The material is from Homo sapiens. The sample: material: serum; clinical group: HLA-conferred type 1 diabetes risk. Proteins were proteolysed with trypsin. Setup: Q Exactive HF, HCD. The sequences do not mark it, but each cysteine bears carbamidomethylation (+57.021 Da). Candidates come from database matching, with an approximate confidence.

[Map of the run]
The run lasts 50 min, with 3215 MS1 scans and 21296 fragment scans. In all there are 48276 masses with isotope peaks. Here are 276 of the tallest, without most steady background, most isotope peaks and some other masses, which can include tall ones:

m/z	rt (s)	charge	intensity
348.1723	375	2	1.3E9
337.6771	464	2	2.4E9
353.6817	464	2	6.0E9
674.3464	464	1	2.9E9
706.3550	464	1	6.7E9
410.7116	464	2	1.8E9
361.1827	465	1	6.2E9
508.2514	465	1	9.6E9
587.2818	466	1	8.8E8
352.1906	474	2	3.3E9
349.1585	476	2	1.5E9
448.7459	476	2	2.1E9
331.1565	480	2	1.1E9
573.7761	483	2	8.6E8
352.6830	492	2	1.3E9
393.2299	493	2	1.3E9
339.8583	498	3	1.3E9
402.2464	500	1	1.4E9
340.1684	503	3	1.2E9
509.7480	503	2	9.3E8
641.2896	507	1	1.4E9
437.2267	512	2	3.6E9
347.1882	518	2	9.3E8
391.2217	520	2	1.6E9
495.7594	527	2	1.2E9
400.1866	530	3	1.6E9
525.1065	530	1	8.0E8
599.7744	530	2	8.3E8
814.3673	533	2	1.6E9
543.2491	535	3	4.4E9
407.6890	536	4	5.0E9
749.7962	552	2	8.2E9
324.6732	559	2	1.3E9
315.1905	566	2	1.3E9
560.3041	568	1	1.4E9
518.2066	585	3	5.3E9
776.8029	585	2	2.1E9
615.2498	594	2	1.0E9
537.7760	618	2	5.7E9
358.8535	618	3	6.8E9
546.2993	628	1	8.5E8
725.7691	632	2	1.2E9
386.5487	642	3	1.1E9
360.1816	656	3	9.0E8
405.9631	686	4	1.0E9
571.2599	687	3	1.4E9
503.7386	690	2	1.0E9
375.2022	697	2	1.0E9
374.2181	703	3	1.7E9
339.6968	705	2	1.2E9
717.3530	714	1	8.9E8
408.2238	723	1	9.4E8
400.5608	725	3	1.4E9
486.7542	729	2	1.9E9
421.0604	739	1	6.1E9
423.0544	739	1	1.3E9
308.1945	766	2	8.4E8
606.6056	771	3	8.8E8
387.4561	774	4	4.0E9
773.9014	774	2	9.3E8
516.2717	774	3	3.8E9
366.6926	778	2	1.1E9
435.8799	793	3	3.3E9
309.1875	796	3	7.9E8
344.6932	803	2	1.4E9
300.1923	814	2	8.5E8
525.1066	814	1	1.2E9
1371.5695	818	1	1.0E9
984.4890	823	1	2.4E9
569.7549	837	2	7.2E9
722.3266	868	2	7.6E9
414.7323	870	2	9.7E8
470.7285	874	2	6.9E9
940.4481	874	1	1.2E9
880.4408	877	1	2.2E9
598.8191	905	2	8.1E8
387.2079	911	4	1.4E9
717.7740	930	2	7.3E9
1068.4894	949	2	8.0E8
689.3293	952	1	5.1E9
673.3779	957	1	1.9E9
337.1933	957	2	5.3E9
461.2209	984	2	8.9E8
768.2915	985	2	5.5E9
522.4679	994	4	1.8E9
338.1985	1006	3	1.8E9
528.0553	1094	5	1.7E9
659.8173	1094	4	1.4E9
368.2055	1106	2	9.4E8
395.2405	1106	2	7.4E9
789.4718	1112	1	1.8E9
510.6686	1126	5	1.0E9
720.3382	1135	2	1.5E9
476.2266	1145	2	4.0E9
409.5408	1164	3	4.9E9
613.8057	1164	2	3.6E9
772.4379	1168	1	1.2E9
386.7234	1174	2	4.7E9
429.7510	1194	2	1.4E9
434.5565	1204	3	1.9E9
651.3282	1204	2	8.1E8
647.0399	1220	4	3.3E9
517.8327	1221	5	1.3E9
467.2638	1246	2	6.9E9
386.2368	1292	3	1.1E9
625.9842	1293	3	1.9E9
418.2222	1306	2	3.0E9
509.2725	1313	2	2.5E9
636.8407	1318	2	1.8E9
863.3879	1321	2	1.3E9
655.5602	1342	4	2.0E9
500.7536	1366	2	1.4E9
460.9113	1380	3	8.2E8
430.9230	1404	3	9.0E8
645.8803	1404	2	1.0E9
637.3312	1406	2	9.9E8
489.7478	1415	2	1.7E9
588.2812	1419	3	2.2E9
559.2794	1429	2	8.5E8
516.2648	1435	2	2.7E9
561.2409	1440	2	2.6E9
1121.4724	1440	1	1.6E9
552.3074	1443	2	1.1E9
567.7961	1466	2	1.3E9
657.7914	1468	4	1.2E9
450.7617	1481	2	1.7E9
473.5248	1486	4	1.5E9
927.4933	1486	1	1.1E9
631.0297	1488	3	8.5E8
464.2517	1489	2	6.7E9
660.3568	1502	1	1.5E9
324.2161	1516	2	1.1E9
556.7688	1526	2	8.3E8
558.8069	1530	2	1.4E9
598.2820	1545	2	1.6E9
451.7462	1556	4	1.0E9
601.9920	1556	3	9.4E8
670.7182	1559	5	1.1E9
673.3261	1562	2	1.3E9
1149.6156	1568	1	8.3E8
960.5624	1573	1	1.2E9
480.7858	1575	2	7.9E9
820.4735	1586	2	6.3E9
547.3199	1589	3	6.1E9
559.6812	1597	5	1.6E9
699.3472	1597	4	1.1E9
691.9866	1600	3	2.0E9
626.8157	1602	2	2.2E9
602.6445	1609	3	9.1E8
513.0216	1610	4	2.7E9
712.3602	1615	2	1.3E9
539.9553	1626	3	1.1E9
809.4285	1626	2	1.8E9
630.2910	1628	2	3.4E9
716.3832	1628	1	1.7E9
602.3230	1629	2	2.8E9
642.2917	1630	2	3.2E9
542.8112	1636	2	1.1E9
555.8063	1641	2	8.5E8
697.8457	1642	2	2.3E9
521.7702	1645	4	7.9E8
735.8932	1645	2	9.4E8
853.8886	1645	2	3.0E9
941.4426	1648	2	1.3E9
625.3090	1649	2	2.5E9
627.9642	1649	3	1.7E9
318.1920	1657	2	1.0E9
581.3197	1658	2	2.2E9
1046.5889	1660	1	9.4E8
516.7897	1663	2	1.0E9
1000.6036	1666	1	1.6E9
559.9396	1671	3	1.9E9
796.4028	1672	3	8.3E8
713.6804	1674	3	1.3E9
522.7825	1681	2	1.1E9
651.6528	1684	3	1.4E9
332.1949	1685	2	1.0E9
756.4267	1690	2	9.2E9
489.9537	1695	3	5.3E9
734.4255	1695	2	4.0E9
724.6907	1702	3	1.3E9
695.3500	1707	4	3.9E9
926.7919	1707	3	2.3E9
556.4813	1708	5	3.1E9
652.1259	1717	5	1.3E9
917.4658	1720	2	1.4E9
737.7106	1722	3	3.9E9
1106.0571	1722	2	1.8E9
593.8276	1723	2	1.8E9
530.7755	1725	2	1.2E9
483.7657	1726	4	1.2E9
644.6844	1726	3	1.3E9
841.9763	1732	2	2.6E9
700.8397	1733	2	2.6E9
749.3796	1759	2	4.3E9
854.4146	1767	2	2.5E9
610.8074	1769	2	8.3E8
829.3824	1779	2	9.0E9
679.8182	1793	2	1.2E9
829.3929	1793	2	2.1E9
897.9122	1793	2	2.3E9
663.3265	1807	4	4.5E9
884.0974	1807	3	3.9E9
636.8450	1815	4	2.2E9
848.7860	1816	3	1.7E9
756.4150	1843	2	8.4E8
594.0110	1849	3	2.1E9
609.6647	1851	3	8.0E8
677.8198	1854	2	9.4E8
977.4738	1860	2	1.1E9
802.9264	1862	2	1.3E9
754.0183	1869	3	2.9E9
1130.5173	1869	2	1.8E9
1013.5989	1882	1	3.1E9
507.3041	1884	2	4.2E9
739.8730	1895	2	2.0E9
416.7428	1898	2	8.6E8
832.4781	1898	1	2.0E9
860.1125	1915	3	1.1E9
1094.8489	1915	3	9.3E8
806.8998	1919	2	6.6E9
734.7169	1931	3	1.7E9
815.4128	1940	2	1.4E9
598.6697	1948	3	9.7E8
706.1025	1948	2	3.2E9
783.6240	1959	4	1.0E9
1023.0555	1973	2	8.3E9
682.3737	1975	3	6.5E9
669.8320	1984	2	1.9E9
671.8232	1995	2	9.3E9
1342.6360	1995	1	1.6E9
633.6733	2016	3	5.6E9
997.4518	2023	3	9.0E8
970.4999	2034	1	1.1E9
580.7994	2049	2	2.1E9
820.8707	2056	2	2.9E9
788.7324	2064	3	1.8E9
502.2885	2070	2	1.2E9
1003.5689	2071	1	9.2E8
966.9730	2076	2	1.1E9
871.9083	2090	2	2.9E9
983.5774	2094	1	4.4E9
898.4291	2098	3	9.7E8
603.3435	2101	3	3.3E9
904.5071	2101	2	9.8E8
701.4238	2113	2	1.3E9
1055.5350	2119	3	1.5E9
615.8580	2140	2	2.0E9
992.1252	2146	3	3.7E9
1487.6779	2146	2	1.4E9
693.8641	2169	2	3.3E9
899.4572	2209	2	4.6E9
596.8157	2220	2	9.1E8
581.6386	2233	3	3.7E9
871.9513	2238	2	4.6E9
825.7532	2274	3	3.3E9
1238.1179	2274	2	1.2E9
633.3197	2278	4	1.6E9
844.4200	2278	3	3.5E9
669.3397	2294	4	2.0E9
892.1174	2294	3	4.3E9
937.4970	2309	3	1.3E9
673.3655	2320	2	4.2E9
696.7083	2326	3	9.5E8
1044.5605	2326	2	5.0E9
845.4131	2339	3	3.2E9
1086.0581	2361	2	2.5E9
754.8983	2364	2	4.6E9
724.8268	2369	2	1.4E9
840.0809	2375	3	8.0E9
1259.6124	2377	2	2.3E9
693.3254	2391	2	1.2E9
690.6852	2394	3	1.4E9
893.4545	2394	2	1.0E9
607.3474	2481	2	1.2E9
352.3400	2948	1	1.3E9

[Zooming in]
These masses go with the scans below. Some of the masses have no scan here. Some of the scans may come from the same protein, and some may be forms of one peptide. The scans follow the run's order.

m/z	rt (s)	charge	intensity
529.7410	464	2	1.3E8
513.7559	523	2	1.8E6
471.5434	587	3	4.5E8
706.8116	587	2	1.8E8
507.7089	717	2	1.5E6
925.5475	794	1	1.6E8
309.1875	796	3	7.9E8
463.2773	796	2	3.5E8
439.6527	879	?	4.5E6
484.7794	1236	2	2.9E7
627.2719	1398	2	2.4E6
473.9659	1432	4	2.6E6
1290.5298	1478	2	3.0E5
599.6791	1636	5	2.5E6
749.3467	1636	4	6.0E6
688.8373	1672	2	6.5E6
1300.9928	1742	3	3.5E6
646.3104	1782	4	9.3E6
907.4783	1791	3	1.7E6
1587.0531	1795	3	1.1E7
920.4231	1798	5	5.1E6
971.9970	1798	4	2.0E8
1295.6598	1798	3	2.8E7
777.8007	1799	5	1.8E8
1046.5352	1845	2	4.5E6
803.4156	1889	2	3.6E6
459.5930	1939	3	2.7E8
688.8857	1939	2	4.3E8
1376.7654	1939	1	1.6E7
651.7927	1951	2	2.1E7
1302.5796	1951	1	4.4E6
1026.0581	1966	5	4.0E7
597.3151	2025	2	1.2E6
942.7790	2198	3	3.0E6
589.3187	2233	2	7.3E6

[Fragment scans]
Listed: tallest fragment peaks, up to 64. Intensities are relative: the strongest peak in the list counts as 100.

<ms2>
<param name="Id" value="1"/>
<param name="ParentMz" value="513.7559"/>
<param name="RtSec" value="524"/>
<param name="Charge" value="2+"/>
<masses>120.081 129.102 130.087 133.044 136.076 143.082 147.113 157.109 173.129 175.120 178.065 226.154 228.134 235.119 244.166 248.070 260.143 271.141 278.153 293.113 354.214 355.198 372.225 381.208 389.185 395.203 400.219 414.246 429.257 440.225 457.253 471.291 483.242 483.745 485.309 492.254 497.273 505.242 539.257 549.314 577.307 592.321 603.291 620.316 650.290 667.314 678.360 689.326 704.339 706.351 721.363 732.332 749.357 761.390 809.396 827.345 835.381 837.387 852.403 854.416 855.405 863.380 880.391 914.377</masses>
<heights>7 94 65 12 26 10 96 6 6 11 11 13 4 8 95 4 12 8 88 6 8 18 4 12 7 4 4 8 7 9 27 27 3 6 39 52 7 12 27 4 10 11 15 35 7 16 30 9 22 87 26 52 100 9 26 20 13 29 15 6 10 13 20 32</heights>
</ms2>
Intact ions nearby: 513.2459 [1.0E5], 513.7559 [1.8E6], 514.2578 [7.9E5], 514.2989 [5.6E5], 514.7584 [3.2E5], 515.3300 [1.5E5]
Interpretation: RK[+43.0058]EYEMK [likely]; else [+43.0058]-RKEYEMK [long shot]
From: Alpha-2-macroglobulin (A2M, P01023) (or a close relative)
Identified fragments for the leading candidate: 129.102 = y(1)-H2O, 130.087 = y(1)-NH3, 136.076 = imm Y, 147.113 = y(1), 260.143 = y(2)-H2O, 278.153 = y(2), 389.185 = y(3)-H2O, 429.257 = a(3), 440.225 = b(3)-NH3, 457.253 = b(3), 505.242 = precursor-NH3++, 592.321 = a(4), 603.291 = b(4)-NH3, 620.316 = b(4), 721.363 = a(5), 732.332 = b(5)-NH3, 749.357 = b(5), 852.403 = a(6), 863.380 = b(6)-NH3, 880.391 = b(6)

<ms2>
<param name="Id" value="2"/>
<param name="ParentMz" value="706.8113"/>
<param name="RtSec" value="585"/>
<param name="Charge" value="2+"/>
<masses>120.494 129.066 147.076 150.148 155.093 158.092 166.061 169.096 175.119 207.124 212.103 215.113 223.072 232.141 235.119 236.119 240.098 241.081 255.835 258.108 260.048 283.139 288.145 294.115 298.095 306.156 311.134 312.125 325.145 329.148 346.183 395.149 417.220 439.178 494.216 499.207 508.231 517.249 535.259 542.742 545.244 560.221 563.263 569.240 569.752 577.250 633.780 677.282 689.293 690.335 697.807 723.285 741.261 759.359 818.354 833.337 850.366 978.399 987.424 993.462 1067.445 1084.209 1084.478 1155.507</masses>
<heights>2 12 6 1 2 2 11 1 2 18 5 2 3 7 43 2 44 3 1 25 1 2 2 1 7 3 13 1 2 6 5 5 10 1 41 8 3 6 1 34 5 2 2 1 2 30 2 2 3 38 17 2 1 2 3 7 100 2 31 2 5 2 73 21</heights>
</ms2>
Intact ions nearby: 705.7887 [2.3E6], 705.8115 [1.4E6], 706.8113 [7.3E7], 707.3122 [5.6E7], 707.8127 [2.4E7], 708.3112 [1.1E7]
Interpretation: EQAPHCICANGR [near certain]
From: Alpha-2-macroglobulin (A2M, P01023)
Identified fragments: 158.092 = y(1)-NH3, 169.096 = int AP, 175.119 = y(1), 207.124 = int PH-CO, 215.113 = y(2)-NH3, 232.141 = y(2), 235.119 = int PH, 240.098 = b(2)-H2O, 241.081 = b(2)-NH3, 258.108 = b(2), 298.095 = int HC, 306.156 = int APH, 311.134 = b(3)-H2O, 329.148 = b(3), 346.183 = y(3), 395.149 = int PHC, 417.220 = y(4), 494.216 = y(8)++, 508.231 = int PHCI, 535.259 = a(5), 542.742 = y(9)++, 545.244 = b(5)-H2O, 560.221 = y(5)-NH3, 563.263 = b(5), 569.752 = y(10)-NH3++, 577.250 = y(5), 633.780 = y(11)-NH3++, 690.335 = y(6), 697.807 = precursor-H2O++, 723.285 = b(6), 818.354 = b(7)-H2O, 833.337 = y(7)-NH3, 850.366 = y(7), 978.399 = b(8)-H2O, 987.424 = y(8), 1067.445 = b(9), 1084.478 = y(9), 1155.507 = y(10)

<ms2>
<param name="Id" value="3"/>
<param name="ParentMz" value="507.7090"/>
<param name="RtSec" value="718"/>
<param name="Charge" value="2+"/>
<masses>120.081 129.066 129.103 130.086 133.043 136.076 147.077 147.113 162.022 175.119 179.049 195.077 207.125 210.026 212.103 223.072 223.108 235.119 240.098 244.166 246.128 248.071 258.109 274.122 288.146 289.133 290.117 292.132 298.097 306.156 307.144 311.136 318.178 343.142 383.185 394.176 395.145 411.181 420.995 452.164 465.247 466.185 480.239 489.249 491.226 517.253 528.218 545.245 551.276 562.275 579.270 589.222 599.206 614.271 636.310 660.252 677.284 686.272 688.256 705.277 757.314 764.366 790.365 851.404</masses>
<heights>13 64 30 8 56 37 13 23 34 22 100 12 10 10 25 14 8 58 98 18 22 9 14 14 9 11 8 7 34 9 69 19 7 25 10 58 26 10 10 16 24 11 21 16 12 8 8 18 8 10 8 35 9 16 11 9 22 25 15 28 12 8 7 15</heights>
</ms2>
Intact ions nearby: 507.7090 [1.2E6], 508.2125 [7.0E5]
Relative to scan 2, the neutral mass is about 398.20 Da lighter. Shared peaks include that scan's b(2). Moved by the same mass: that scan's y(5) to 179.049 (y(1) here), y(6) to 292.132 (y(2) here), y(7) to 452.164 (y(3) here), y(8) to 589.222 (y(4) here), y(9) to 686.272 (y(5) here).
Interpretation: EQAPHCIC [near certain]
From: Alpha-2-macroglobulin (A2M, P01023)
Identified fragments: 133.043 = imm C(cam), 179.049 = y(1), 240.098 = b(2)-H2O, 258.109 = b(2), 274.122 = y(2)-H2O, 292.132 = y(2), 306.156 = int APH, 311.136 = b(3)-H2O, 411.181 = int HCI, 452.164 = y(3), 466.185 = int APHC, 545.245 = b(5)-H2O, 589.222 = y(4), 686.272 = y(5), 705.277 = b(6)-H2O, 757.314 = y(6)

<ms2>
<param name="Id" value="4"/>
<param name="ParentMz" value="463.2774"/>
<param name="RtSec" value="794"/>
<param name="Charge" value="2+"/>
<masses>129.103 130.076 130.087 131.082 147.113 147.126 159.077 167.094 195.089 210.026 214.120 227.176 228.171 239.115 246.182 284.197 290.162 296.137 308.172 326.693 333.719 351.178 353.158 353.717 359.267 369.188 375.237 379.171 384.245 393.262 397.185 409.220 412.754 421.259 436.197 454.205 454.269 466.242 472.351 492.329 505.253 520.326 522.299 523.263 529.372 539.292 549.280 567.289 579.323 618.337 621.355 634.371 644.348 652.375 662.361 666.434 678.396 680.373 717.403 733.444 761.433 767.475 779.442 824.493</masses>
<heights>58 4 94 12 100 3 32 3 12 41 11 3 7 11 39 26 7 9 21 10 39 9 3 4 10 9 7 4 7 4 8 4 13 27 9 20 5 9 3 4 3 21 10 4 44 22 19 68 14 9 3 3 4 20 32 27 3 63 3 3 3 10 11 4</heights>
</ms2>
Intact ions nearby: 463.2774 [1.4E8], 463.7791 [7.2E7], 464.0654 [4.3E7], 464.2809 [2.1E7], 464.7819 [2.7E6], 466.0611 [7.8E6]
Interpretation: TGTHGLLVK [near certain]
From: Alpha-2-macroglobulin (A2M, P01023)
Identified fragments: 129.103 = y(1)-H2O, 130.087 = y(1)-NH3, 131.082 = a(2), 147.113 = y(1), 159.077 = b(2), 167.094 = int HG-CO, 195.089 = int HG, 227.176 = int LL, 228.171 = y(2)-H2O, 239.115 = int TH, 246.182 = y(2), 284.197 = int GLL, 296.137 = int GTH, 308.172 = int HGL, 333.719 = y(6)++, 353.158 = int GTHG, 359.267 = y(3), 369.188 = a(4), 375.237 = y(7)-H2O++, 379.171 = b(4)-H2O, 384.245 = y(7)++, 397.185 = b(4), 409.220 = int THGL, 412.754 = y(8)++, 421.259 = int HGLL, 436.197 = b(5)-H2O, 454.205 = b(5), 454.269 = precursor-H2O++, 472.351 = y(4), 529.372 = y(5), 539.292 = a(6), 549.280 = b(6)-H2O, 567.289 = b(6), 652.375 = a(7), 662.361 = b(7)-H2O, 666.434 = y(6), 680.373 = b(7), 761.433 = b(8)-H2O, 767.475 = y(7), 779.442 = b(8), 824.493 = y(8)

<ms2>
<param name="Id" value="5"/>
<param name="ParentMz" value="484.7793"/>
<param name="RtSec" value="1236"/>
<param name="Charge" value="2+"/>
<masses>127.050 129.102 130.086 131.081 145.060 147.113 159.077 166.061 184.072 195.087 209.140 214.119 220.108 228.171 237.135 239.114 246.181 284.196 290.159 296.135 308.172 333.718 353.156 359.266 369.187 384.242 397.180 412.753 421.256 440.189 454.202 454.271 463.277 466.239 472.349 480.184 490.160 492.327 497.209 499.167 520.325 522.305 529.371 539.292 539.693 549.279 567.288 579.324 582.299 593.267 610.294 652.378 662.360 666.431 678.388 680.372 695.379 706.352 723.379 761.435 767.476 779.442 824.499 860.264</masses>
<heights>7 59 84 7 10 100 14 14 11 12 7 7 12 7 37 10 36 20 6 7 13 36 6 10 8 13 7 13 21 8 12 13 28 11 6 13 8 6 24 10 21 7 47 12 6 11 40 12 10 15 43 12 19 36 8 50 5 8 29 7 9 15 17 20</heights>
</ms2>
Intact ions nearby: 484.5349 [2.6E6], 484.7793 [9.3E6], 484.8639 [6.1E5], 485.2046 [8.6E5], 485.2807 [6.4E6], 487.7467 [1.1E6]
Compared with scan 4, the neutral mass is about 43.00 Da heavier. The peaks in common include that scan's y(4), y(5), y(6), y(6)++, y(7), y(7)++, y(8) and y(8)++. Shifted by that mass: that scan's b(4) to 440.189, b(5) to 497.209, b(6) to 610.294, b(7) to 723.379.
Interpretation: [+43.0058]-TGTHGLLVK [very likely]
From: Alpha-2-macroglobulin (A2M, P01023)
Identified fragments: 129.102 = y(1)-H2O, 130.086 = y(1)-NH3, 131.081 = int GT-CO, 145.060 = b(1), 147.113 = y(1), 159.077 = int GT, 184.072 = b(2)-H2O, 195.087 = int HG, 228.171 = y(2)-H2O, 239.114 = int TH, 246.181 = y(2), 284.196 = int GLL, 296.135 = int GTH, 308.172 = int HGL, 333.718 = y(6)++, 353.156 = int GTHG, 359.266 = y(3), 384.242 = y(7)++, 412.753 = y(8)++, 421.256 = int HGLL, 440.189 = b(4), 472.349 = y(4), 497.209 = b(5), 529.371 = y(5), 582.299 = a(6), 610.294 = b(6), 666.431 = y(6), 695.379 = a(7), 723.379 = b(7), 767.476 = y(7), 824.499 = y(8)

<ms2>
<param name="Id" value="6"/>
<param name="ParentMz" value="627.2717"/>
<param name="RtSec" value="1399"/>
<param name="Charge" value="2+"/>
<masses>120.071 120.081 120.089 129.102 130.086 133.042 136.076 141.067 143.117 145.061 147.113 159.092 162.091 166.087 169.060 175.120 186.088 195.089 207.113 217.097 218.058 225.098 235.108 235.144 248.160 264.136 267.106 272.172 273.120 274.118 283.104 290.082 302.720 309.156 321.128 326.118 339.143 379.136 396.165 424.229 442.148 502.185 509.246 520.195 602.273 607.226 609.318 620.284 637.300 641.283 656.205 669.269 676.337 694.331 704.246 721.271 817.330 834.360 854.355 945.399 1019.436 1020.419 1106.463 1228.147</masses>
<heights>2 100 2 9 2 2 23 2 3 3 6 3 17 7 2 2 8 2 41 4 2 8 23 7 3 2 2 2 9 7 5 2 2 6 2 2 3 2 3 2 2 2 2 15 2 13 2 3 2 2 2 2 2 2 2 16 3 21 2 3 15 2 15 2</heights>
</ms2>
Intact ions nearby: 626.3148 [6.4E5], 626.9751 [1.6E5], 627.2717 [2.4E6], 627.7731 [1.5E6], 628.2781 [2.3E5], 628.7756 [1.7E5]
Interpretation: FSGQLNSHGCF [near certain]
From: Alpha-2-macroglobulin (A2M, P01023)
Identified fragments: 120.081 = imm F, 133.042 = imm C(cam), 145.061 = int SG, 166.087 = y(1), 186.088 = int GQ, 195.089 = int HG, 207.113 = a(2), 217.097 = b(2)-H2O, 218.058 = int GC, 225.098 = int SH, 235.108 = b(2), 264.136 = a(3), 273.120 = int SGQ, 274.118 = b(3)-H2O, 321.128 = int NSH-H2O, 326.118 = y(2), 339.143 = int NSH, 396.165 = int NSHG, 442.148 = int SHGC, 502.185 = y(4)-H2O, 520.195 = y(4), 607.226 = y(5), 704.246 = y(6)-NH3, 721.271 = y(6), 817.330 = y(7)-NH3, 834.360 = y(7), 945.399 = y(8)-NH3, 1019.436 = y(9), 1106.463 = y(10)

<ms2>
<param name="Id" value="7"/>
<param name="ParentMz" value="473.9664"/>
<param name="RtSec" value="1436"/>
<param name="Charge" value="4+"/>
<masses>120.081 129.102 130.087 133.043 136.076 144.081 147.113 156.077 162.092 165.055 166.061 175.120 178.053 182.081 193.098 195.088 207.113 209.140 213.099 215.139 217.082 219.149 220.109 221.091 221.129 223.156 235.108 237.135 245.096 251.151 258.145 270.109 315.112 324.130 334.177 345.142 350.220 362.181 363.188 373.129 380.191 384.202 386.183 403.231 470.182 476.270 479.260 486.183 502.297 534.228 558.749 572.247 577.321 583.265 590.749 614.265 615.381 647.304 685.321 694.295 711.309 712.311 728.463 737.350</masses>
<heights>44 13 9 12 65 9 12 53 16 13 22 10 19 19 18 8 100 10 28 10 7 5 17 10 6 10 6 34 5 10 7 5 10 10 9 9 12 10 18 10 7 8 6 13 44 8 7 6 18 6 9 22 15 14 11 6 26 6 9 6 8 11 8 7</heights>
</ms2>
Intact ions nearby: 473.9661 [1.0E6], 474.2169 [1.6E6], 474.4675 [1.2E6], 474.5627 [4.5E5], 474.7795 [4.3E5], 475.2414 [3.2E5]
Interpretation: SFVHLEPM[+15.9949]SHELPCGH [likely]; else SFVHLEP[+15.9949]MSHELPCGH [long shot]
From: Alpha-2-macroglobulin (A2M, P01023)
Identified fragments for the leading candidate: 120.081 = imm F, 133.043 = imm C(cam), 156.077 = y(1), 195.088 = y(2)-H2O, 207.113 = a(2), 213.099 = y(2), 235.108 = b(2), 315.112 = int PCG, 334.177 = b(3), 350.220 = int VHL, 362.181 = int HLE-H2O, 373.129 = y(3), 380.191 = int HLE, 384.202 = int FVH, 470.182 = y(4), 479.260 = int VHLE, 558.749 = y(10)-CH4SO++, 583.265 = y(5), 590.749 = y(10)++, 694.295 = y(6)-H2O, 712.311 = y(6)

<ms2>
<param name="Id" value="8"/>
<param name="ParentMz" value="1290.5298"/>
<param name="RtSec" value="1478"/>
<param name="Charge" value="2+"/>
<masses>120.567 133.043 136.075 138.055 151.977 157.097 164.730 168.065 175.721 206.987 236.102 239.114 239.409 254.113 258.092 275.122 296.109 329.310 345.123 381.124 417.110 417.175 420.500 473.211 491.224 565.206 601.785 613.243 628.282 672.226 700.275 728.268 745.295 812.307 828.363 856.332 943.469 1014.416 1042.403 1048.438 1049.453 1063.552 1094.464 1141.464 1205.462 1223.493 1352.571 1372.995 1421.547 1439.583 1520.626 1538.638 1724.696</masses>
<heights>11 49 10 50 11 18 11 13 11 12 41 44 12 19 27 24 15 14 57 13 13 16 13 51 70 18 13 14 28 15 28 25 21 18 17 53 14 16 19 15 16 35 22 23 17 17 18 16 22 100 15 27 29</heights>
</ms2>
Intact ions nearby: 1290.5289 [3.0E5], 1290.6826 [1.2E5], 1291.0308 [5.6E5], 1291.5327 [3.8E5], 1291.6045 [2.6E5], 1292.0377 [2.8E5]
Interpretation: SPCYGYQWVSEEHEEAHHTAY [near certain]
From: Alpha-2-macroglobulin (A2M, P01023)
Identified fragments: 133.043 = imm C(cam), 136.075 = imm Y, 157.097 = a(2), 239.114 = int HT, 258.092 = int PC, 275.122 = int HH, 345.123 = b(3), 381.124 = int CYG, 473.211 = y(4)-H2O, 491.224 = y(4), 565.206 = b(5), 628.282 = y(5), 700.275 = a(6), 728.268 = b(6), 828.363 = y(7), 856.332 = b(7), 1014.416 = a(8), 1042.403 = b(8), 1094.464 = y(9), 1141.464 = b(9), 1223.493 = y(10), 1352.571 = y(11), 1421.547 = y(12)-H2O, 1439.583 = y(12), 1520.626 = y(13)-H2O, 1538.638 = y(13), 1724.696 = y(14)

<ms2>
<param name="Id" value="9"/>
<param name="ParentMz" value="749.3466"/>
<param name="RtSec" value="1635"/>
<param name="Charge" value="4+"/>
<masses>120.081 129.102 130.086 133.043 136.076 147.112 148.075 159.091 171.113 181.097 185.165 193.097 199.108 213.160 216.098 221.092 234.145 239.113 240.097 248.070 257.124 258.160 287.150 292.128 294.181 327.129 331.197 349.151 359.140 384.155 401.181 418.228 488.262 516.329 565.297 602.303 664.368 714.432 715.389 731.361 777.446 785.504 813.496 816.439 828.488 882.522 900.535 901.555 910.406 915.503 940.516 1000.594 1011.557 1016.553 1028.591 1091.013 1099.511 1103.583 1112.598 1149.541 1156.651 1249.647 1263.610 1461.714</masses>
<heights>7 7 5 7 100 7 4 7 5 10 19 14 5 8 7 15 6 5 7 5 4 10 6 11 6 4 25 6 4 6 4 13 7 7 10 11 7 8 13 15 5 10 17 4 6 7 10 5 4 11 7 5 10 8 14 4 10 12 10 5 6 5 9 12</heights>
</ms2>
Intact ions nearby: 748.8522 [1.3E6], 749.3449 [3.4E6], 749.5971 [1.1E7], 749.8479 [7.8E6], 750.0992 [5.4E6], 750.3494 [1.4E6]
Interpretation: YGYQWVSEEHEEAHHTAYLVFSPSK [near certain]
From: Alpha-2-macroglobulin (A2M, P01023)
Identified fragments: 120.081 = imm F, 129.102 = y(1)-H2O, 130.086 = y(1)-NH3, 136.076 = imm Y, 147.112 = y(1), 159.091 = imm W, 185.165 = int LV-CO, 193.097 = a(2), 213.160 = int LV, 221.092 = b(2), 234.145 = y(2), 239.113 = int HT, 292.128 = int YQ, 331.197 = y(3), 349.151 = int GYQ, 384.155 = b(3), 418.228 = y(4), 565.297 = y(5), 664.368 = y(6), 777.446 = y(7), 940.516 = y(8), 1011.557 = y(9), 1099.511 = y(19)++, 1112.598 = y(10), 1249.647 = y(11)

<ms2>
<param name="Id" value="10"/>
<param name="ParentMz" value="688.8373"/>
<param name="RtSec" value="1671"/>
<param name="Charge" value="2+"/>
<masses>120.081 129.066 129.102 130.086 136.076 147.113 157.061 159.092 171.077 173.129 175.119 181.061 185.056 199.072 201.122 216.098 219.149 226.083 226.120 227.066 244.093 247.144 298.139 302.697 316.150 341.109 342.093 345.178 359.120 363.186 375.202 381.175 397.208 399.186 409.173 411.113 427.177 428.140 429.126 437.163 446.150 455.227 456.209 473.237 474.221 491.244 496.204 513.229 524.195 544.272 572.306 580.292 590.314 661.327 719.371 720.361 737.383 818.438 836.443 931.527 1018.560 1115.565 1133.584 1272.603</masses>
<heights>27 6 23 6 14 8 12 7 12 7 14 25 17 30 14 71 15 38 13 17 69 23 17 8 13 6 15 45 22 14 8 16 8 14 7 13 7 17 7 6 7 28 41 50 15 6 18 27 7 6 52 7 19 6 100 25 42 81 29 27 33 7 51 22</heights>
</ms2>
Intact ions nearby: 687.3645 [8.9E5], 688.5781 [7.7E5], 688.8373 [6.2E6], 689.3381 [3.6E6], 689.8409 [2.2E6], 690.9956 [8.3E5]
Interpretation: none found

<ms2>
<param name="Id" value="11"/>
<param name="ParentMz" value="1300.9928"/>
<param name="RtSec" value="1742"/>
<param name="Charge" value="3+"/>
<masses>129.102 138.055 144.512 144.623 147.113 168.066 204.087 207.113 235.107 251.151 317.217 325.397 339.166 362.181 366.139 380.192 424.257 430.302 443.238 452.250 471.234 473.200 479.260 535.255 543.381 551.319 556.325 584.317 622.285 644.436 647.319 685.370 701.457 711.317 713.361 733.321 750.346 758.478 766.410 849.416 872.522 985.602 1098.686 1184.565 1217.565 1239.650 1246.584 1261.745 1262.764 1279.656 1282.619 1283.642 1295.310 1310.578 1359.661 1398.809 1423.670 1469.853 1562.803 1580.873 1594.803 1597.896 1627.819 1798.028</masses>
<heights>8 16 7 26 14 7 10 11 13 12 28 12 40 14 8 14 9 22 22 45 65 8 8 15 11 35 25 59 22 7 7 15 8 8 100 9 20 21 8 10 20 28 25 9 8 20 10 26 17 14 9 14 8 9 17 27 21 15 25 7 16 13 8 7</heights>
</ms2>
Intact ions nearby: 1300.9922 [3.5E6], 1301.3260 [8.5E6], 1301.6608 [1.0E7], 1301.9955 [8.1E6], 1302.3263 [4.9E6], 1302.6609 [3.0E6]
Interpretation: SFVHLEPM[+15.9949]SHELPCGHTQTVQAHYILNGGTLLGLK [near certain]
From: Alpha-2-macroglobulin (A2M, P01023)
Identified fragments: 129.102 = y(1)-H2O, 147.113 = y(1), 207.113 = a(2), 235.107 = b(2), 251.151 = int HL, 317.217 = y(3), 362.181 = int HLE-H2O, 380.192 = int HLE, 430.302 = y(4), 443.238 = a(4), 471.234 = b(4), 479.260 = int VHLE, 543.381 = y(5), 556.325 = a(5), 584.317 = b(5), 644.436 = y(6), 685.370 = a(6), 701.457 = y(7), 711.317 = int PM[+15.9949]SHEL, 713.361 = b(6), 758.478 = y(8), 872.522 = y(9), 985.602 = y(10), 1098.686 = y(11), 1239.650 = y(23)++, 1246.584 = b(11)-CH4SO, 1261.745 = y(12), 1279.656 = precursor-CH4SO+++, 1295.310 = precursor-NH3+++, 1310.578 = b(11), 1359.661 = b(12)-CH4SO, 1398.809 = y(13), 1423.670 = b(12), 1469.853 = y(14), 1562.803 = y(29)-CH4SO++, 1580.873 = y(15)-NH3, 1594.803 = y(29)++, 1597.896 = y(15), 1798.028 = y(17)

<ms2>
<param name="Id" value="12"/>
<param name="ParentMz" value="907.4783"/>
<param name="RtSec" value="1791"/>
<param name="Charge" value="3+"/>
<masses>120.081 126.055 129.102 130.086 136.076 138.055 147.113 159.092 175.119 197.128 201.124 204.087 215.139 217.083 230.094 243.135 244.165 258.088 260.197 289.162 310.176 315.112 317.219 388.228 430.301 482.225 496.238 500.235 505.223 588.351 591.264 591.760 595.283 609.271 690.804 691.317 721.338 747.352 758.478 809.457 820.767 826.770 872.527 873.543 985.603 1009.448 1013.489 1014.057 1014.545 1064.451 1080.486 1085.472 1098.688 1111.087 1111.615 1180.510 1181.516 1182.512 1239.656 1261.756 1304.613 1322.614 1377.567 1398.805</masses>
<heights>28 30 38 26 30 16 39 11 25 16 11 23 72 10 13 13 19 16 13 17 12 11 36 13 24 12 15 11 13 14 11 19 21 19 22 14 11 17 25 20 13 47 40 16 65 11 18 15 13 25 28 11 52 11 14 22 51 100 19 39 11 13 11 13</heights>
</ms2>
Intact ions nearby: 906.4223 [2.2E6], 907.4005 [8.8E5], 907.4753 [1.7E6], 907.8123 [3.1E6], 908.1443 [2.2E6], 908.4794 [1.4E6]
Against scan 11, this peptide measures about 1180.54 Da lighter. The peaks in common include scan 11's y(4), y(8), y(9), y(10), y(11), y(12), y(13) and y(23)++.
Interpretation: ELPCGHTQTVQAHYILNGGTLLGLK [near certain]
From: Alpha-2-macroglobulin (A2M, P01023)
Identified fragments: 129.102 = y(1)-H2O, 130.086 = y(1)-NH3, 136.076 = imm Y, 147.113 = y(1), 215.139 = a(2), 243.135 = b(2), 260.197 = y(2), 315.112 = int PCG, 317.219 = y(3), 430.301 = y(4), 721.338 = b(13)-H2O++, 758.478 = y(8), 826.770 = y(23)+++, 872.527 = y(9), 985.603 = y(10), 1014.057 = y(19)++, 1098.688 = y(11), 1111.087 = y(21)++, 1239.656 = y(23)++, 1261.756 = y(12), 1304.613 = b(12)-H2O, 1322.614 = b(12), 1398.805 = y(13)

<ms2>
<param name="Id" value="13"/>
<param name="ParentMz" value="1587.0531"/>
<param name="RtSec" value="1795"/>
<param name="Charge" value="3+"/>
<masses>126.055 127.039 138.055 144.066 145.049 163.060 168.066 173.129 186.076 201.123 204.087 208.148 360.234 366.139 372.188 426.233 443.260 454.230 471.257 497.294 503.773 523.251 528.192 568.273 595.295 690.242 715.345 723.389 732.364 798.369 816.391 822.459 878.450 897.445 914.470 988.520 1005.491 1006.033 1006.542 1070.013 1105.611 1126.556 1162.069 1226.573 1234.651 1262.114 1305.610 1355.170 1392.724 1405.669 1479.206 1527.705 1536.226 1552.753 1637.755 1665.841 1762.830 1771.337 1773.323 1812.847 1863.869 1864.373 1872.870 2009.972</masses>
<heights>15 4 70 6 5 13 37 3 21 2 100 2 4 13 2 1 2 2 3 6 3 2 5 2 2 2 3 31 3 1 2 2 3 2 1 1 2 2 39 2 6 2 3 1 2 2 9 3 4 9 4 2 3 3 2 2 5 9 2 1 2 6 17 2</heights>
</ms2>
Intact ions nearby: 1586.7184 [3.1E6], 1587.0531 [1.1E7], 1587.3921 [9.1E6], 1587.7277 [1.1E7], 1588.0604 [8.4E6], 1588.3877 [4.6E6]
Interpretation: unknown

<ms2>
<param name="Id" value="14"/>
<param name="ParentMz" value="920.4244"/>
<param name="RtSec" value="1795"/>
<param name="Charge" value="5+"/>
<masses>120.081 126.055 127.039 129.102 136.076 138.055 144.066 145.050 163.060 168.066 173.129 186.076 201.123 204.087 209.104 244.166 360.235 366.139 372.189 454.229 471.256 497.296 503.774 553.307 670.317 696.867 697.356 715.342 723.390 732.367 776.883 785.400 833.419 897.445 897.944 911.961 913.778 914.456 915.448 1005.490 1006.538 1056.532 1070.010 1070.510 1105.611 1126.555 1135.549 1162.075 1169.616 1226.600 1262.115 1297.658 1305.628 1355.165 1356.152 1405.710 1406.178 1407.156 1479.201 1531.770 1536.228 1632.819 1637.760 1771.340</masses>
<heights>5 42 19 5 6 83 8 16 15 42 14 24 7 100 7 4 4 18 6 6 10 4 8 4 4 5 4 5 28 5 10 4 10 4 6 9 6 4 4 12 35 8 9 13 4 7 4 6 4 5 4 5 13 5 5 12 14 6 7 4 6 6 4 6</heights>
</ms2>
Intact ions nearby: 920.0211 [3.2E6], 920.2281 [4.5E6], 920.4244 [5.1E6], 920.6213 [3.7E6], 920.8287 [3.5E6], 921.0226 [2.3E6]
Interpretation: unassigned

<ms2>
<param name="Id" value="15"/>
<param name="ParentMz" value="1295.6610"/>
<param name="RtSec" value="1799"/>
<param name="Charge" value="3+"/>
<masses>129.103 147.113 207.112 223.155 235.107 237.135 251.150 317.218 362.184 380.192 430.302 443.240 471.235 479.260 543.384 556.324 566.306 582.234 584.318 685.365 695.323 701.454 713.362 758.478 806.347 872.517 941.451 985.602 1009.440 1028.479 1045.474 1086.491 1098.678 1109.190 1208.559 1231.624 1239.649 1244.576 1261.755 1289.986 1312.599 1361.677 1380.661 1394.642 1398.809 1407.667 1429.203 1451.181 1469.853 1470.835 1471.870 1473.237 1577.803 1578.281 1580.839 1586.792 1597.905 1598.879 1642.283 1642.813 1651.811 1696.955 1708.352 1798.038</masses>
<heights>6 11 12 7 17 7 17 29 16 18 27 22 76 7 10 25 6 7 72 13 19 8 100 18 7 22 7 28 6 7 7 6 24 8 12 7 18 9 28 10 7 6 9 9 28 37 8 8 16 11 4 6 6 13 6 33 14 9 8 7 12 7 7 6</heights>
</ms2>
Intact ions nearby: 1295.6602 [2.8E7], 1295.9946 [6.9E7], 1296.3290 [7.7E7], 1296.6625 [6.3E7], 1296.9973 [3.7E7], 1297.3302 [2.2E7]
Against scan 11, the neutral mass is about 16.00 Da lighter. Recurring here: that scan's y(10), y(11), y(12), y(13), y(14), y(15), y(17) and y(23)++. Moved by the same mass, divided by the ion's charge: scan 11's b(12) to 1407.667, y(29)++ to 1586.792.
Interpretation: SFVHLEPMSHELPCGHTQTVQAHYILNGGTLLGLK [near certain]
From: Alpha-2-macroglobulin (A2M, P01023)
Identified fragments: 129.103 = y(1)-H2O, 147.113 = y(1), 207.112 = a(2), 223.155 = int HL-CO, 235.107 = b(2), 237.135 = int VH, 251.150 = int HL, 317.218 = y(3), 362.184 = int HLE-H2O, 380.192 = int HLE, 430.302 = y(4), 443.240 = a(4), 471.235 = b(4), 479.260 = int VHLE, 543.384 = y(5), 556.324 = a(5), 566.306 = b(5)-H2O, 582.234 = int PMSHE, 584.318 = b(5), 685.365 = a(6), 701.454 = y(7), 713.362 = b(6), 758.478 = y(8), 872.517 = y(9), 941.451 = b(8), 985.602 = y(10), 1028.479 = b(9), 1086.491 = b(19)-NH3++, 1098.678 = y(11), 1208.559 = b(21)++, 1239.649 = y(23)++, 1261.755 = y(12), 1289.986 = precursor-NH3+++, 1312.599 = b(23)++, 1398.809 = y(13), 1407.667 = b(12), 1469.853 = y(14), 1577.803 = y(29)-H2O++, 1578.281 = y(29)-NH3++, 1586.792 = y(29)++, 1597.905 = y(15), 1642.813 = y(30)-NH3++, 1696.955 = y(16), 1798.038 = y(17)

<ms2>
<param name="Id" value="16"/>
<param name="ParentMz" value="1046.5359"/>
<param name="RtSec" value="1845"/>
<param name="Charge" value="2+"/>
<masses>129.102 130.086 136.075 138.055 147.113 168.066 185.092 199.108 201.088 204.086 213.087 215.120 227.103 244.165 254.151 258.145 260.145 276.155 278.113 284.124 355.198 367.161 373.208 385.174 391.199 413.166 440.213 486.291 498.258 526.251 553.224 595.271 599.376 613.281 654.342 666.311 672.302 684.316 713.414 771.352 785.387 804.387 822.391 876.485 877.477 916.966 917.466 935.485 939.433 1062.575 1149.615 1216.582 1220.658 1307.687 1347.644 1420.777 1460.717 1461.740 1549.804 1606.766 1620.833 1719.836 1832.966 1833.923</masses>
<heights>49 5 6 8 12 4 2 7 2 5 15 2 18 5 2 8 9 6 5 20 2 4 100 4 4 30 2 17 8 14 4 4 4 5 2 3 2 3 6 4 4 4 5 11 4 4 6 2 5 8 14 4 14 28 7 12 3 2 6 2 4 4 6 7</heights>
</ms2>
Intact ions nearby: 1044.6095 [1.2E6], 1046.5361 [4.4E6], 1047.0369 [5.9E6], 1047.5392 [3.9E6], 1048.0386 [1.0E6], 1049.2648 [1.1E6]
Interpretation: MKPDAELSASSVYNLLPEK [near certain]
From: Alpha-2-macroglobulin (A2M, P01023)
Identified fragments: 129.102 = y(1)-H2O, 130.086 = y(1)-NH3, 136.075 = imm Y, 147.113 = y(1), 185.092 = int PD-CO, 199.108 = int PE-CO, 201.088 = int AE, 213.087 = int PD, 227.103 = int PE, 258.145 = y(2)-H2O, 260.145 = b(2), 276.155 = y(2), 278.113 = int YN, 284.124 = int PDA, 355.198 = y(3)-H2O, 373.208 = y(3), 391.199 = int YNL, 413.166 = int PDAE, 486.291 = y(4), 526.251 = int PDAEL, 599.376 = y(5), 613.281 = int PDAELS, 654.342 = y(12)++, 672.302 = b(6), 713.414 = y(6), 785.387 = b(7), 876.485 = y(7), 916.966 = y(17)++, 917.466 = y(17)++ M+1, 1062.575 = y(9), 1149.615 = y(10), 1216.582 = b(12), 1220.658 = y(11), 1307.687 = y(12), 1420.777 = y(13), 1549.804 = y(14), 1606.766 = b(15), 1620.833 = y(15), 1719.836 = b(16)

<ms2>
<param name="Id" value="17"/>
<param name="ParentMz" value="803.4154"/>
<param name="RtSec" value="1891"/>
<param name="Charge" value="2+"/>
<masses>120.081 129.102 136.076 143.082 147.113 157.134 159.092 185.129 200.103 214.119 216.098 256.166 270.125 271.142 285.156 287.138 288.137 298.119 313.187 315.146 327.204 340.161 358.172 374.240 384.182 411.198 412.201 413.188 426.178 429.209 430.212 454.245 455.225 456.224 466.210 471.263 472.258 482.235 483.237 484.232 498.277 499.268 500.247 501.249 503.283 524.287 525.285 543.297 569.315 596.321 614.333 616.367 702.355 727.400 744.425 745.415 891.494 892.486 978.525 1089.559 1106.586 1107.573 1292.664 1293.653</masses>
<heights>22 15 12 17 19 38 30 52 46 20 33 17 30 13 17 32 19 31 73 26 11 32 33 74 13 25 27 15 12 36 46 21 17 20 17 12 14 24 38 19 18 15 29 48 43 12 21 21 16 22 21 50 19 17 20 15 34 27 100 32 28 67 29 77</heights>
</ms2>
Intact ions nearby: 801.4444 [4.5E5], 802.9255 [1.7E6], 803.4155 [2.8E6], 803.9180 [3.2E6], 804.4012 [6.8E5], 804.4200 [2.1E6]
Interpretation: IAQWQ[+0.9840]SFQLEGGLK [near certain]
From: Alpha-2-macroglobulin (A2M, P01023)
Identified fragments: 120.081 = imm F, 129.102 = y(1)-H2O, 147.113 = y(1), 157.134 = a(2), 159.092 = imm W, 185.129 = b(2), 200.103 = int AQ, 313.187 = b(3), 315.146 = int QW, 374.240 = y(4), 482.235 = b(4)-NH3, 499.268 = b(4), 503.283 = y(5), 616.367 = y(6), 702.355 = y(12)-H2O++, 727.400 = y(7)-NH3, 744.425 = y(7), 891.494 = y(8), 978.525 = y(9), 1089.559 = y(10)-H2O, 1107.573 = y(10), 1293.653 = y(11)

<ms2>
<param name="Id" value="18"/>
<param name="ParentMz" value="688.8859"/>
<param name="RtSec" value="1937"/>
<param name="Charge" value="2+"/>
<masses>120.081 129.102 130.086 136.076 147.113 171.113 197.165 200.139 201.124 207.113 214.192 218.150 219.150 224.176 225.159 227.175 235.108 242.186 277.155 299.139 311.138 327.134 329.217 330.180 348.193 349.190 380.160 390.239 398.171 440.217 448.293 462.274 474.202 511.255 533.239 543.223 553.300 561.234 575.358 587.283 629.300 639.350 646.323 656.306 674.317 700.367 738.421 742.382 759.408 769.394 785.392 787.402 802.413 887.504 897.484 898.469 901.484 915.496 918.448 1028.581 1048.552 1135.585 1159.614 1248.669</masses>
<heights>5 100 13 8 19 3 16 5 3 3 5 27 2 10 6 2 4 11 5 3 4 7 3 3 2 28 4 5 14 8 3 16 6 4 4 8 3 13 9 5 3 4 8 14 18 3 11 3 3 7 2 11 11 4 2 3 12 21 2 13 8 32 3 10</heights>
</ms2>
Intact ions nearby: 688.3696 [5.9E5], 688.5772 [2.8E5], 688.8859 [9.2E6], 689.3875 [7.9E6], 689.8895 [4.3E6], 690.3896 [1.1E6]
Interpretation: KLSFYYLIMAK [near certain]
From: Alpha-2-macroglobulin (A2M, P01023)
Identified fragments: 120.081 = imm F, 129.102 = y(1)-H2O, 130.086 = y(1)-NH3, 136.076 = imm Y, 147.113 = y(1), 200.139 = y(2)-H2O, 201.124 = y(2)-NH3, 207.113 = int SF-CO, 214.192 = a(2), 218.150 = y(2), 224.176 = b(2)-H2O, 225.159 = b(2)-NH3, 227.175 = int LI, 235.108 = int SF, 242.186 = b(2), 277.155 = int YL, 299.139 = int YY-CO, 311.138 = int FY, 327.134 = int YY, 329.217 = b(3), 330.180 = int LSF-H2O, 348.193 = int LSF, 349.190 = y(3), 380.160 = int SFY-H2O, 390.239 = int YLI, 398.171 = int SFY, 440.217 = int YYL, 462.274 = y(4), 474.202 = int FYY, 511.255 = int LSFY, 553.300 = int YYLI, 561.234 = int SFYY, 575.358 = y(5), 587.283 = int FYYL, 639.350 = b(5), 738.421 = y(6), 785.392 = b(6)-NH3, 802.413 = b(6), 887.504 = a(7), 897.484 = b(7)-H2O, 898.469 = b(7)-NH3, 901.484 = y(7), 915.496 = b(7), 1028.581 = b(8), 1048.552 = y(8), 1135.585 = y(9), 1159.614 = b(9), 1248.669 = y(10)

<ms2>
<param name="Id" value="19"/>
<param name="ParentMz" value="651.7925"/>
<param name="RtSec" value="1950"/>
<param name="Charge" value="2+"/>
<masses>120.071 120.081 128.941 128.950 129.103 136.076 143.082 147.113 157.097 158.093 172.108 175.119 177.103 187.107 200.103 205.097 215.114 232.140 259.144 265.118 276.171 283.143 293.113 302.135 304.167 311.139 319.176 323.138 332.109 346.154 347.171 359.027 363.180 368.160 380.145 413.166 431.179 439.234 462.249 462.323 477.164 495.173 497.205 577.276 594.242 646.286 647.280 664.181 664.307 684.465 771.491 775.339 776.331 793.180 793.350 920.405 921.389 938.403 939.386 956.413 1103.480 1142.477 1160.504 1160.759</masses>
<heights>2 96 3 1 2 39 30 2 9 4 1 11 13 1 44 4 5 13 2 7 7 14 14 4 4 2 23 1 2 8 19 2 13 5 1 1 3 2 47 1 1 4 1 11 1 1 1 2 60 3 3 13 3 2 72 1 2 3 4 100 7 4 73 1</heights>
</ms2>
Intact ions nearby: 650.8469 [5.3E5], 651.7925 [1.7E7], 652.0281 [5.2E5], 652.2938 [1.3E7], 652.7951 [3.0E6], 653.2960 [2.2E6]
Interpretation: [+43.0058]-VGFYESDVMGR [very likely]
From: Alpha-2-macroglobulin (A2M, P01023)
Identified fragments: 120.081 = imm F, 136.076 = imm Y, 143.082 = b(1), 158.093 = y(1)-NH3, 172.108 = a(2), 175.119 = y(1), 177.103 = int GF-CO, 200.103 = b(2), 205.097 = int GF, 215.114 = y(2)-NH3, 232.140 = y(2), 265.118 = int YE-CO, 283.143 = int FY-CO, 293.113 = int YE, 302.135 = int SDV, 311.139 = int FY, 319.176 = a(3), 332.109 = int ESD, 346.154 = y(3)-NH3, 347.171 = b(3), 363.180 = y(3), 368.160 = int GFY, 380.145 = int YES, 431.179 = int ESDV, 462.249 = y(4), 495.173 = int YESD, 497.205 = int GFYE, 577.276 = y(5), 647.280 = y(6)-NH3, 664.307 = y(6), 775.339 = y(7)-H2O, 776.331 = y(7)-NH3, 793.350 = y(7), 938.403 = y(8)-H2O, 939.386 = y(8)-NH3, 956.413 = y(8), 1103.480 = y(9), 1160.504 = y(10)

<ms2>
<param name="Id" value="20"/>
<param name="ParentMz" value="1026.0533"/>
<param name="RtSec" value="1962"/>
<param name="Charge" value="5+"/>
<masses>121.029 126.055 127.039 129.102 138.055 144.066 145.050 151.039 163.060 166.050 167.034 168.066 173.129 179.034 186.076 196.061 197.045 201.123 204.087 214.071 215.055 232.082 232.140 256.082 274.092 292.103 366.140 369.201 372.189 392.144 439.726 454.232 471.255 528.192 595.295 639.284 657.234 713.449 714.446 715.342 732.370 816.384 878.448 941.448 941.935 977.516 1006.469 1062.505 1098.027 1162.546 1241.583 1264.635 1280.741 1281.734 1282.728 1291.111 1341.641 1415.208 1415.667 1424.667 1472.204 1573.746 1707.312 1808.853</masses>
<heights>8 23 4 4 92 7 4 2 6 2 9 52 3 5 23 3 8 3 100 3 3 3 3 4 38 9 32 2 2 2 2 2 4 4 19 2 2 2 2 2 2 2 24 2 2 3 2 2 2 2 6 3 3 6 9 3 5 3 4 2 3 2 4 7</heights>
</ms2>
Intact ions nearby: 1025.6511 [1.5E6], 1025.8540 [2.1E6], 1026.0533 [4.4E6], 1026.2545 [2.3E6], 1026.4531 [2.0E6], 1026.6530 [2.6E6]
Interpretation: SLGNVNFTVSAEALESQELCGTEVPSVPEHGR, glycosylated (about 1712 Da of glycan, composition uncertain), taking the precursor as the M+1 isotope peak [very likely]
From: Alpha-2-macroglobulin (A2M, P01023)
Identified fragments: 138.055 = HexNAc fragment oxonium, 144.066 = HexNAc fragment oxonium, 168.066 = HexNAc-2H2O oxonium, 173.129 = a(2), 186.076 = HexNAc-H2O oxonium, 201.123 = b(2), 204.087 = HexNAc oxonium, 232.140 = y(2), 366.140 = HexHexNAc oxonium, 369.201 = y(3), 372.189 = b(4), 439.726 = y(8)++, 454.232 = b(5)-NH3, 471.255 = b(5), 528.192 = Hex2HexNAc oxonium, 595.295 = y(5), 715.342 = b(7)-NH3, 732.370 = b(7), 816.384 = b(8)-NH3, 878.448 = y(8), 941.448 = y(17)++, 977.516 = y(9), 1062.505 = y(19)++, 1098.027 = y(20)++, 1162.546 = y(21)++, 1241.583 = y(23)++, 1264.635 = y(12), 1291.111 = y(24)++, 1341.641 = y(25)++, 1424.667 = y(13), 1472.204 = y(27)++, 1707.312 = Y0++, 1808.853 = Y1++

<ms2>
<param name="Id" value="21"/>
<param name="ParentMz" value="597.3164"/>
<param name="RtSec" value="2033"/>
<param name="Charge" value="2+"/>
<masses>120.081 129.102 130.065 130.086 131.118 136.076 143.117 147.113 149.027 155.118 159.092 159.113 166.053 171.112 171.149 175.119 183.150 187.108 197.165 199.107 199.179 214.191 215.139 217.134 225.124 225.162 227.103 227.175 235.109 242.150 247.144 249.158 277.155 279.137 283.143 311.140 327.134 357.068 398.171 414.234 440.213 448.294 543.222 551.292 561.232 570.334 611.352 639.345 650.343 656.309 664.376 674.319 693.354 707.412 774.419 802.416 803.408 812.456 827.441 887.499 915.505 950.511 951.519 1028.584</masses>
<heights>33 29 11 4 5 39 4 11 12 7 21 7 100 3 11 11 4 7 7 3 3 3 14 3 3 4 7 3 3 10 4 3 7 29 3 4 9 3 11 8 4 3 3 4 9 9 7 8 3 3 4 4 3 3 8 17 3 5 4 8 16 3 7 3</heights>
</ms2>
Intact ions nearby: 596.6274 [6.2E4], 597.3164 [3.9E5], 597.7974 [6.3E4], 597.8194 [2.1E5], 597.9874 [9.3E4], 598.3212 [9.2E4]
Compared with scan 18, this peptide measures about 183.14 Da lighter. Recurring here: scan 18's b(5), b(6), b(7) and b(8). Moved by the same mass: scan 18's y(3) to 166.053 (y(1) here), y(4) to 279.137 (y(2) here).
Interpretation: KLSFYYLIM[+15.9949] [very likely]
From: Alpha-2-macroglobulin (A2M, P01023)
Identified fragments: 120.081 = imm F, 136.076 = imm Y, 166.053 = y(1), 199.179 = int LI-CO, 214.191 = a(2), 215.139 = y(2)-CH4SO, 225.162 = b(2)-NH3, 227.175 = int LI, 235.109 = int SF, 249.158 = int YL-CO, 277.155 = int YL, 279.137 = y(2), 283.143 = int FY-CO, 311.140 = int FY, 327.134 = int YY, 398.171 = int SFY, 561.232 = int SFYY, 611.352 = a(5), 639.345 = b(5), 774.419 = a(6), 802.416 = b(6), 887.499 = a(7), 915.505 = b(7), 1028.584 = b(8)

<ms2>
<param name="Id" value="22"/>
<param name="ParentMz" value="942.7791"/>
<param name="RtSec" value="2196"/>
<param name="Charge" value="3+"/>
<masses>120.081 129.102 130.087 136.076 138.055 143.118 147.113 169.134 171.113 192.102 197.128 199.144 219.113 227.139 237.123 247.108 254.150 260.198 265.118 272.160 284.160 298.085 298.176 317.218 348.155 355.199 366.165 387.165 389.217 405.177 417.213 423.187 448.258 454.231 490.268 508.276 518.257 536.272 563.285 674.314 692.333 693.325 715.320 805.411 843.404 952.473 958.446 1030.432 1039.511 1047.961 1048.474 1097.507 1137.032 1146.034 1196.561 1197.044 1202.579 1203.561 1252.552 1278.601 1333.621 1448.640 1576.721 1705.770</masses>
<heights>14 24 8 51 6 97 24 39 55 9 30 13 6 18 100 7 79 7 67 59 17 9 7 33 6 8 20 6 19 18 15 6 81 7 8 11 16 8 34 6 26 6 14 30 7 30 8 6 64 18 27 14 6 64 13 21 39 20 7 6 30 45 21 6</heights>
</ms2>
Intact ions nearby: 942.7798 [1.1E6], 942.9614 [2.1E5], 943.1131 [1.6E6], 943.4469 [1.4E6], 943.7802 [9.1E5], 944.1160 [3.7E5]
Interpretation: GITYTPVSSTNEKDMYSFLEDMGLK [near certain]
From: Alpha-2-macroglobulin (A2M, P01023)
Identified fragments: 120.081 = imm F, 129.102 = y(1)-H2O, 130.087 = y(1)-NH3, 136.076 = imm Y, 143.118 = a(2), 147.113 = y(1), 169.134 = int PV-CO, 171.113 = b(2), 197.128 = int PV, 237.123 = int TY-CO, 247.108 = int TY-H2O, 254.150 = b(3)-H2O, 260.198 = y(2), 265.118 = int TY, 272.160 = b(3), 284.160 = int PVS, 298.176 = int TPV, 317.218 = y(3), 348.155 = int TYT-H2O, 366.165 = int TYT, 417.213 = b(4)-H2O, 448.258 = y(4), 508.276 = a(5), 518.257 = b(5)-H2O, 536.272 = b(5), 563.285 = y(5), 674.314 = y(6)-H2O, 692.333 = y(6), 805.411 = y(7), 952.473 = y(8), 1039.511 = y(9), 1047.961 = y(18)++, 1097.507 = y(19)++, 1137.032 = y(20)-H2O++, 1146.034 = y(20)++, 1196.561 = y(21)++, 1202.579 = y(10), 1333.621 = y(11), 1448.640 = y(12), 1576.721 = y(13), 1705.770 = y(14)

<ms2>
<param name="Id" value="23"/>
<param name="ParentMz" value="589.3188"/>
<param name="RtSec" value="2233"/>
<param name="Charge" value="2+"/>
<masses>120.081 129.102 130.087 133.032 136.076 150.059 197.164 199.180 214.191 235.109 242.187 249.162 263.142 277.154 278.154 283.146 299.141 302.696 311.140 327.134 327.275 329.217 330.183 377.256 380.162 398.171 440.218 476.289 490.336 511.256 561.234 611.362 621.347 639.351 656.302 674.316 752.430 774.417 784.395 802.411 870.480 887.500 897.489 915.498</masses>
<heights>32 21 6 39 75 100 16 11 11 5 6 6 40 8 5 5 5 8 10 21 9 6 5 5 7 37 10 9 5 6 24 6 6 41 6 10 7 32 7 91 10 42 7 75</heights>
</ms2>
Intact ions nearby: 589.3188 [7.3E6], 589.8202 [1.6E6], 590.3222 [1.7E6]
Relative to scan 21, this peptide measures about 16.00 Da lighter. Recurring here: that scan's b(5), b(6) and b(7). Shifted by that mass: scan 21's y(1) to 150.059, y(2) to 263.142.
Interpretation: KLSFYYLIM [near certain]
From: Alpha-2-macroglobulin (A2M, P01023)
Identified fragments: 120.081 = imm F, 136.076 = imm Y, 150.059 = y(1), 214.191 = a(2), 235.109 = int SF, 242.187 = b(2), 249.162 = int YL-CO, 263.142 = y(2), 277.154 = int YL, 283.146 = int FY-CO, 299.141 = int YY-CO, 311.140 = int FY, 327.134 = int YY, 329.217 = b(3), 380.162 = int SFY-H2O, 398.171 = int SFY, 440.218 = int YYL, 476.289 = b(4), 511.256 = int LSFY, 561.234 = int SFYY, 639.351 = b(5), 774.417 = a(6), 802.411 = b(6), 887.500 = a(7), 897.489 = b(7)-H2O, 915.498 = b(7)

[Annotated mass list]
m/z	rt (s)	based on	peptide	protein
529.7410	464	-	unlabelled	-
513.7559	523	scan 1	RK[+43.0058]EYEMK (site uncertain)	A2M (or a close relative)
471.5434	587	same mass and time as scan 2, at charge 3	EQAPHCICANGR	A2M
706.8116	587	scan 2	EQAPHCICANGR	A2M
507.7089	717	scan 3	EQAPHCIC	A2M
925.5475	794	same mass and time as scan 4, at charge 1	TGTHGLLVK	A2M
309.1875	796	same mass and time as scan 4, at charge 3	TGTHGLLVK	A2M
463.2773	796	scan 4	TGTHGLLVK	A2M
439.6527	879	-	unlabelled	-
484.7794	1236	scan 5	[+43.0058]-TGTHGLLVK	A2M
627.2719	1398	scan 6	FSGQLNSHGCF	A2M
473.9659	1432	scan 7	SFVHLEPM[+15.9949]SHELPCGH (site uncertain)	A2M
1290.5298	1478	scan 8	SPCYGYQWVSEEHEEAHHTAY	A2M
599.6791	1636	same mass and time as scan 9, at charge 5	YGYQWVSEEHEEAHHTAYLVFSPSK	A2M
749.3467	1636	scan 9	YGYQWVSEEHEEAHHTAYLVFSPSK	A2M
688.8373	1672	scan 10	unlabelled	-
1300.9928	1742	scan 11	SFVHLEPM[+15.9949]SHELPCGHTQTVQAHYILNGGTLLGLK	A2M
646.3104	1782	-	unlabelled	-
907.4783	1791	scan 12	ELPCGHTQTVQAHYILNGGTLLGLK	A2M
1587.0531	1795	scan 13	unlabelled	-
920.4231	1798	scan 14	unlabelled	-
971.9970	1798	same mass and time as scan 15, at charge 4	SFVHLEPMSHELPCGHTQTVQAHYILNGGTLLGLK	A2M
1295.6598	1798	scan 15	SFVHLEPMSHELPCGHTQTVQAHYILNGGTLLGLK	A2M
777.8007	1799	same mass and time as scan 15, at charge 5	SFVHLEPMSHELPCGHTQTVQAHYILNGGTLLGLK	A2M
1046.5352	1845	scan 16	MKPDAELSASSVYNLLPEK	A2M
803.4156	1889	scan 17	IAQWQ[+0.9840]SFQLEGGLK	A2M
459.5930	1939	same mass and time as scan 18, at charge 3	KLSFYYLIMAK	A2M
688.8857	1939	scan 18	KLSFYYLIMAK	A2M
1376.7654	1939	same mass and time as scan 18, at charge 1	KLSFYYLIMAK	A2M
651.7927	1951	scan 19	[+43.0058]-VGFYESDVMGR	A2M
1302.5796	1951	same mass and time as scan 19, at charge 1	[+43.0058]-VGFYESDVMGR	A2M
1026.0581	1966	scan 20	SLGNVNFTVSAEALESQELCGTEVPSVPEHGR with an N-glycan of about 1712 Da, composition not settled, taking the precursor as the M+1 isotope peak	A2M
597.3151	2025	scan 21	KLSFYYLIM[+15.9949]	A2M
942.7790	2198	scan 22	GITYTPVSSTNEKDMYSFLEDMGLK	A2M
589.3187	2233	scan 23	KLSFYYLIM	A2M

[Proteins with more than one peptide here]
- Scans 1, 2, 3, 4, 5, 6, 7, 8, 9, 11, 12, 15, 16, 17, 18, 19, 20, 21, 22 and 23: 17 peptides of Alpha-2-macroglobulin (A2M, P01023). These scans cover residues 175-188, 290-300, 313-319, 429-502, 508-516, 607-625, 652-676, 705-715, 842-853 and 864-895 of its 1474 residues. 1 of the peptides could also come from a close relative.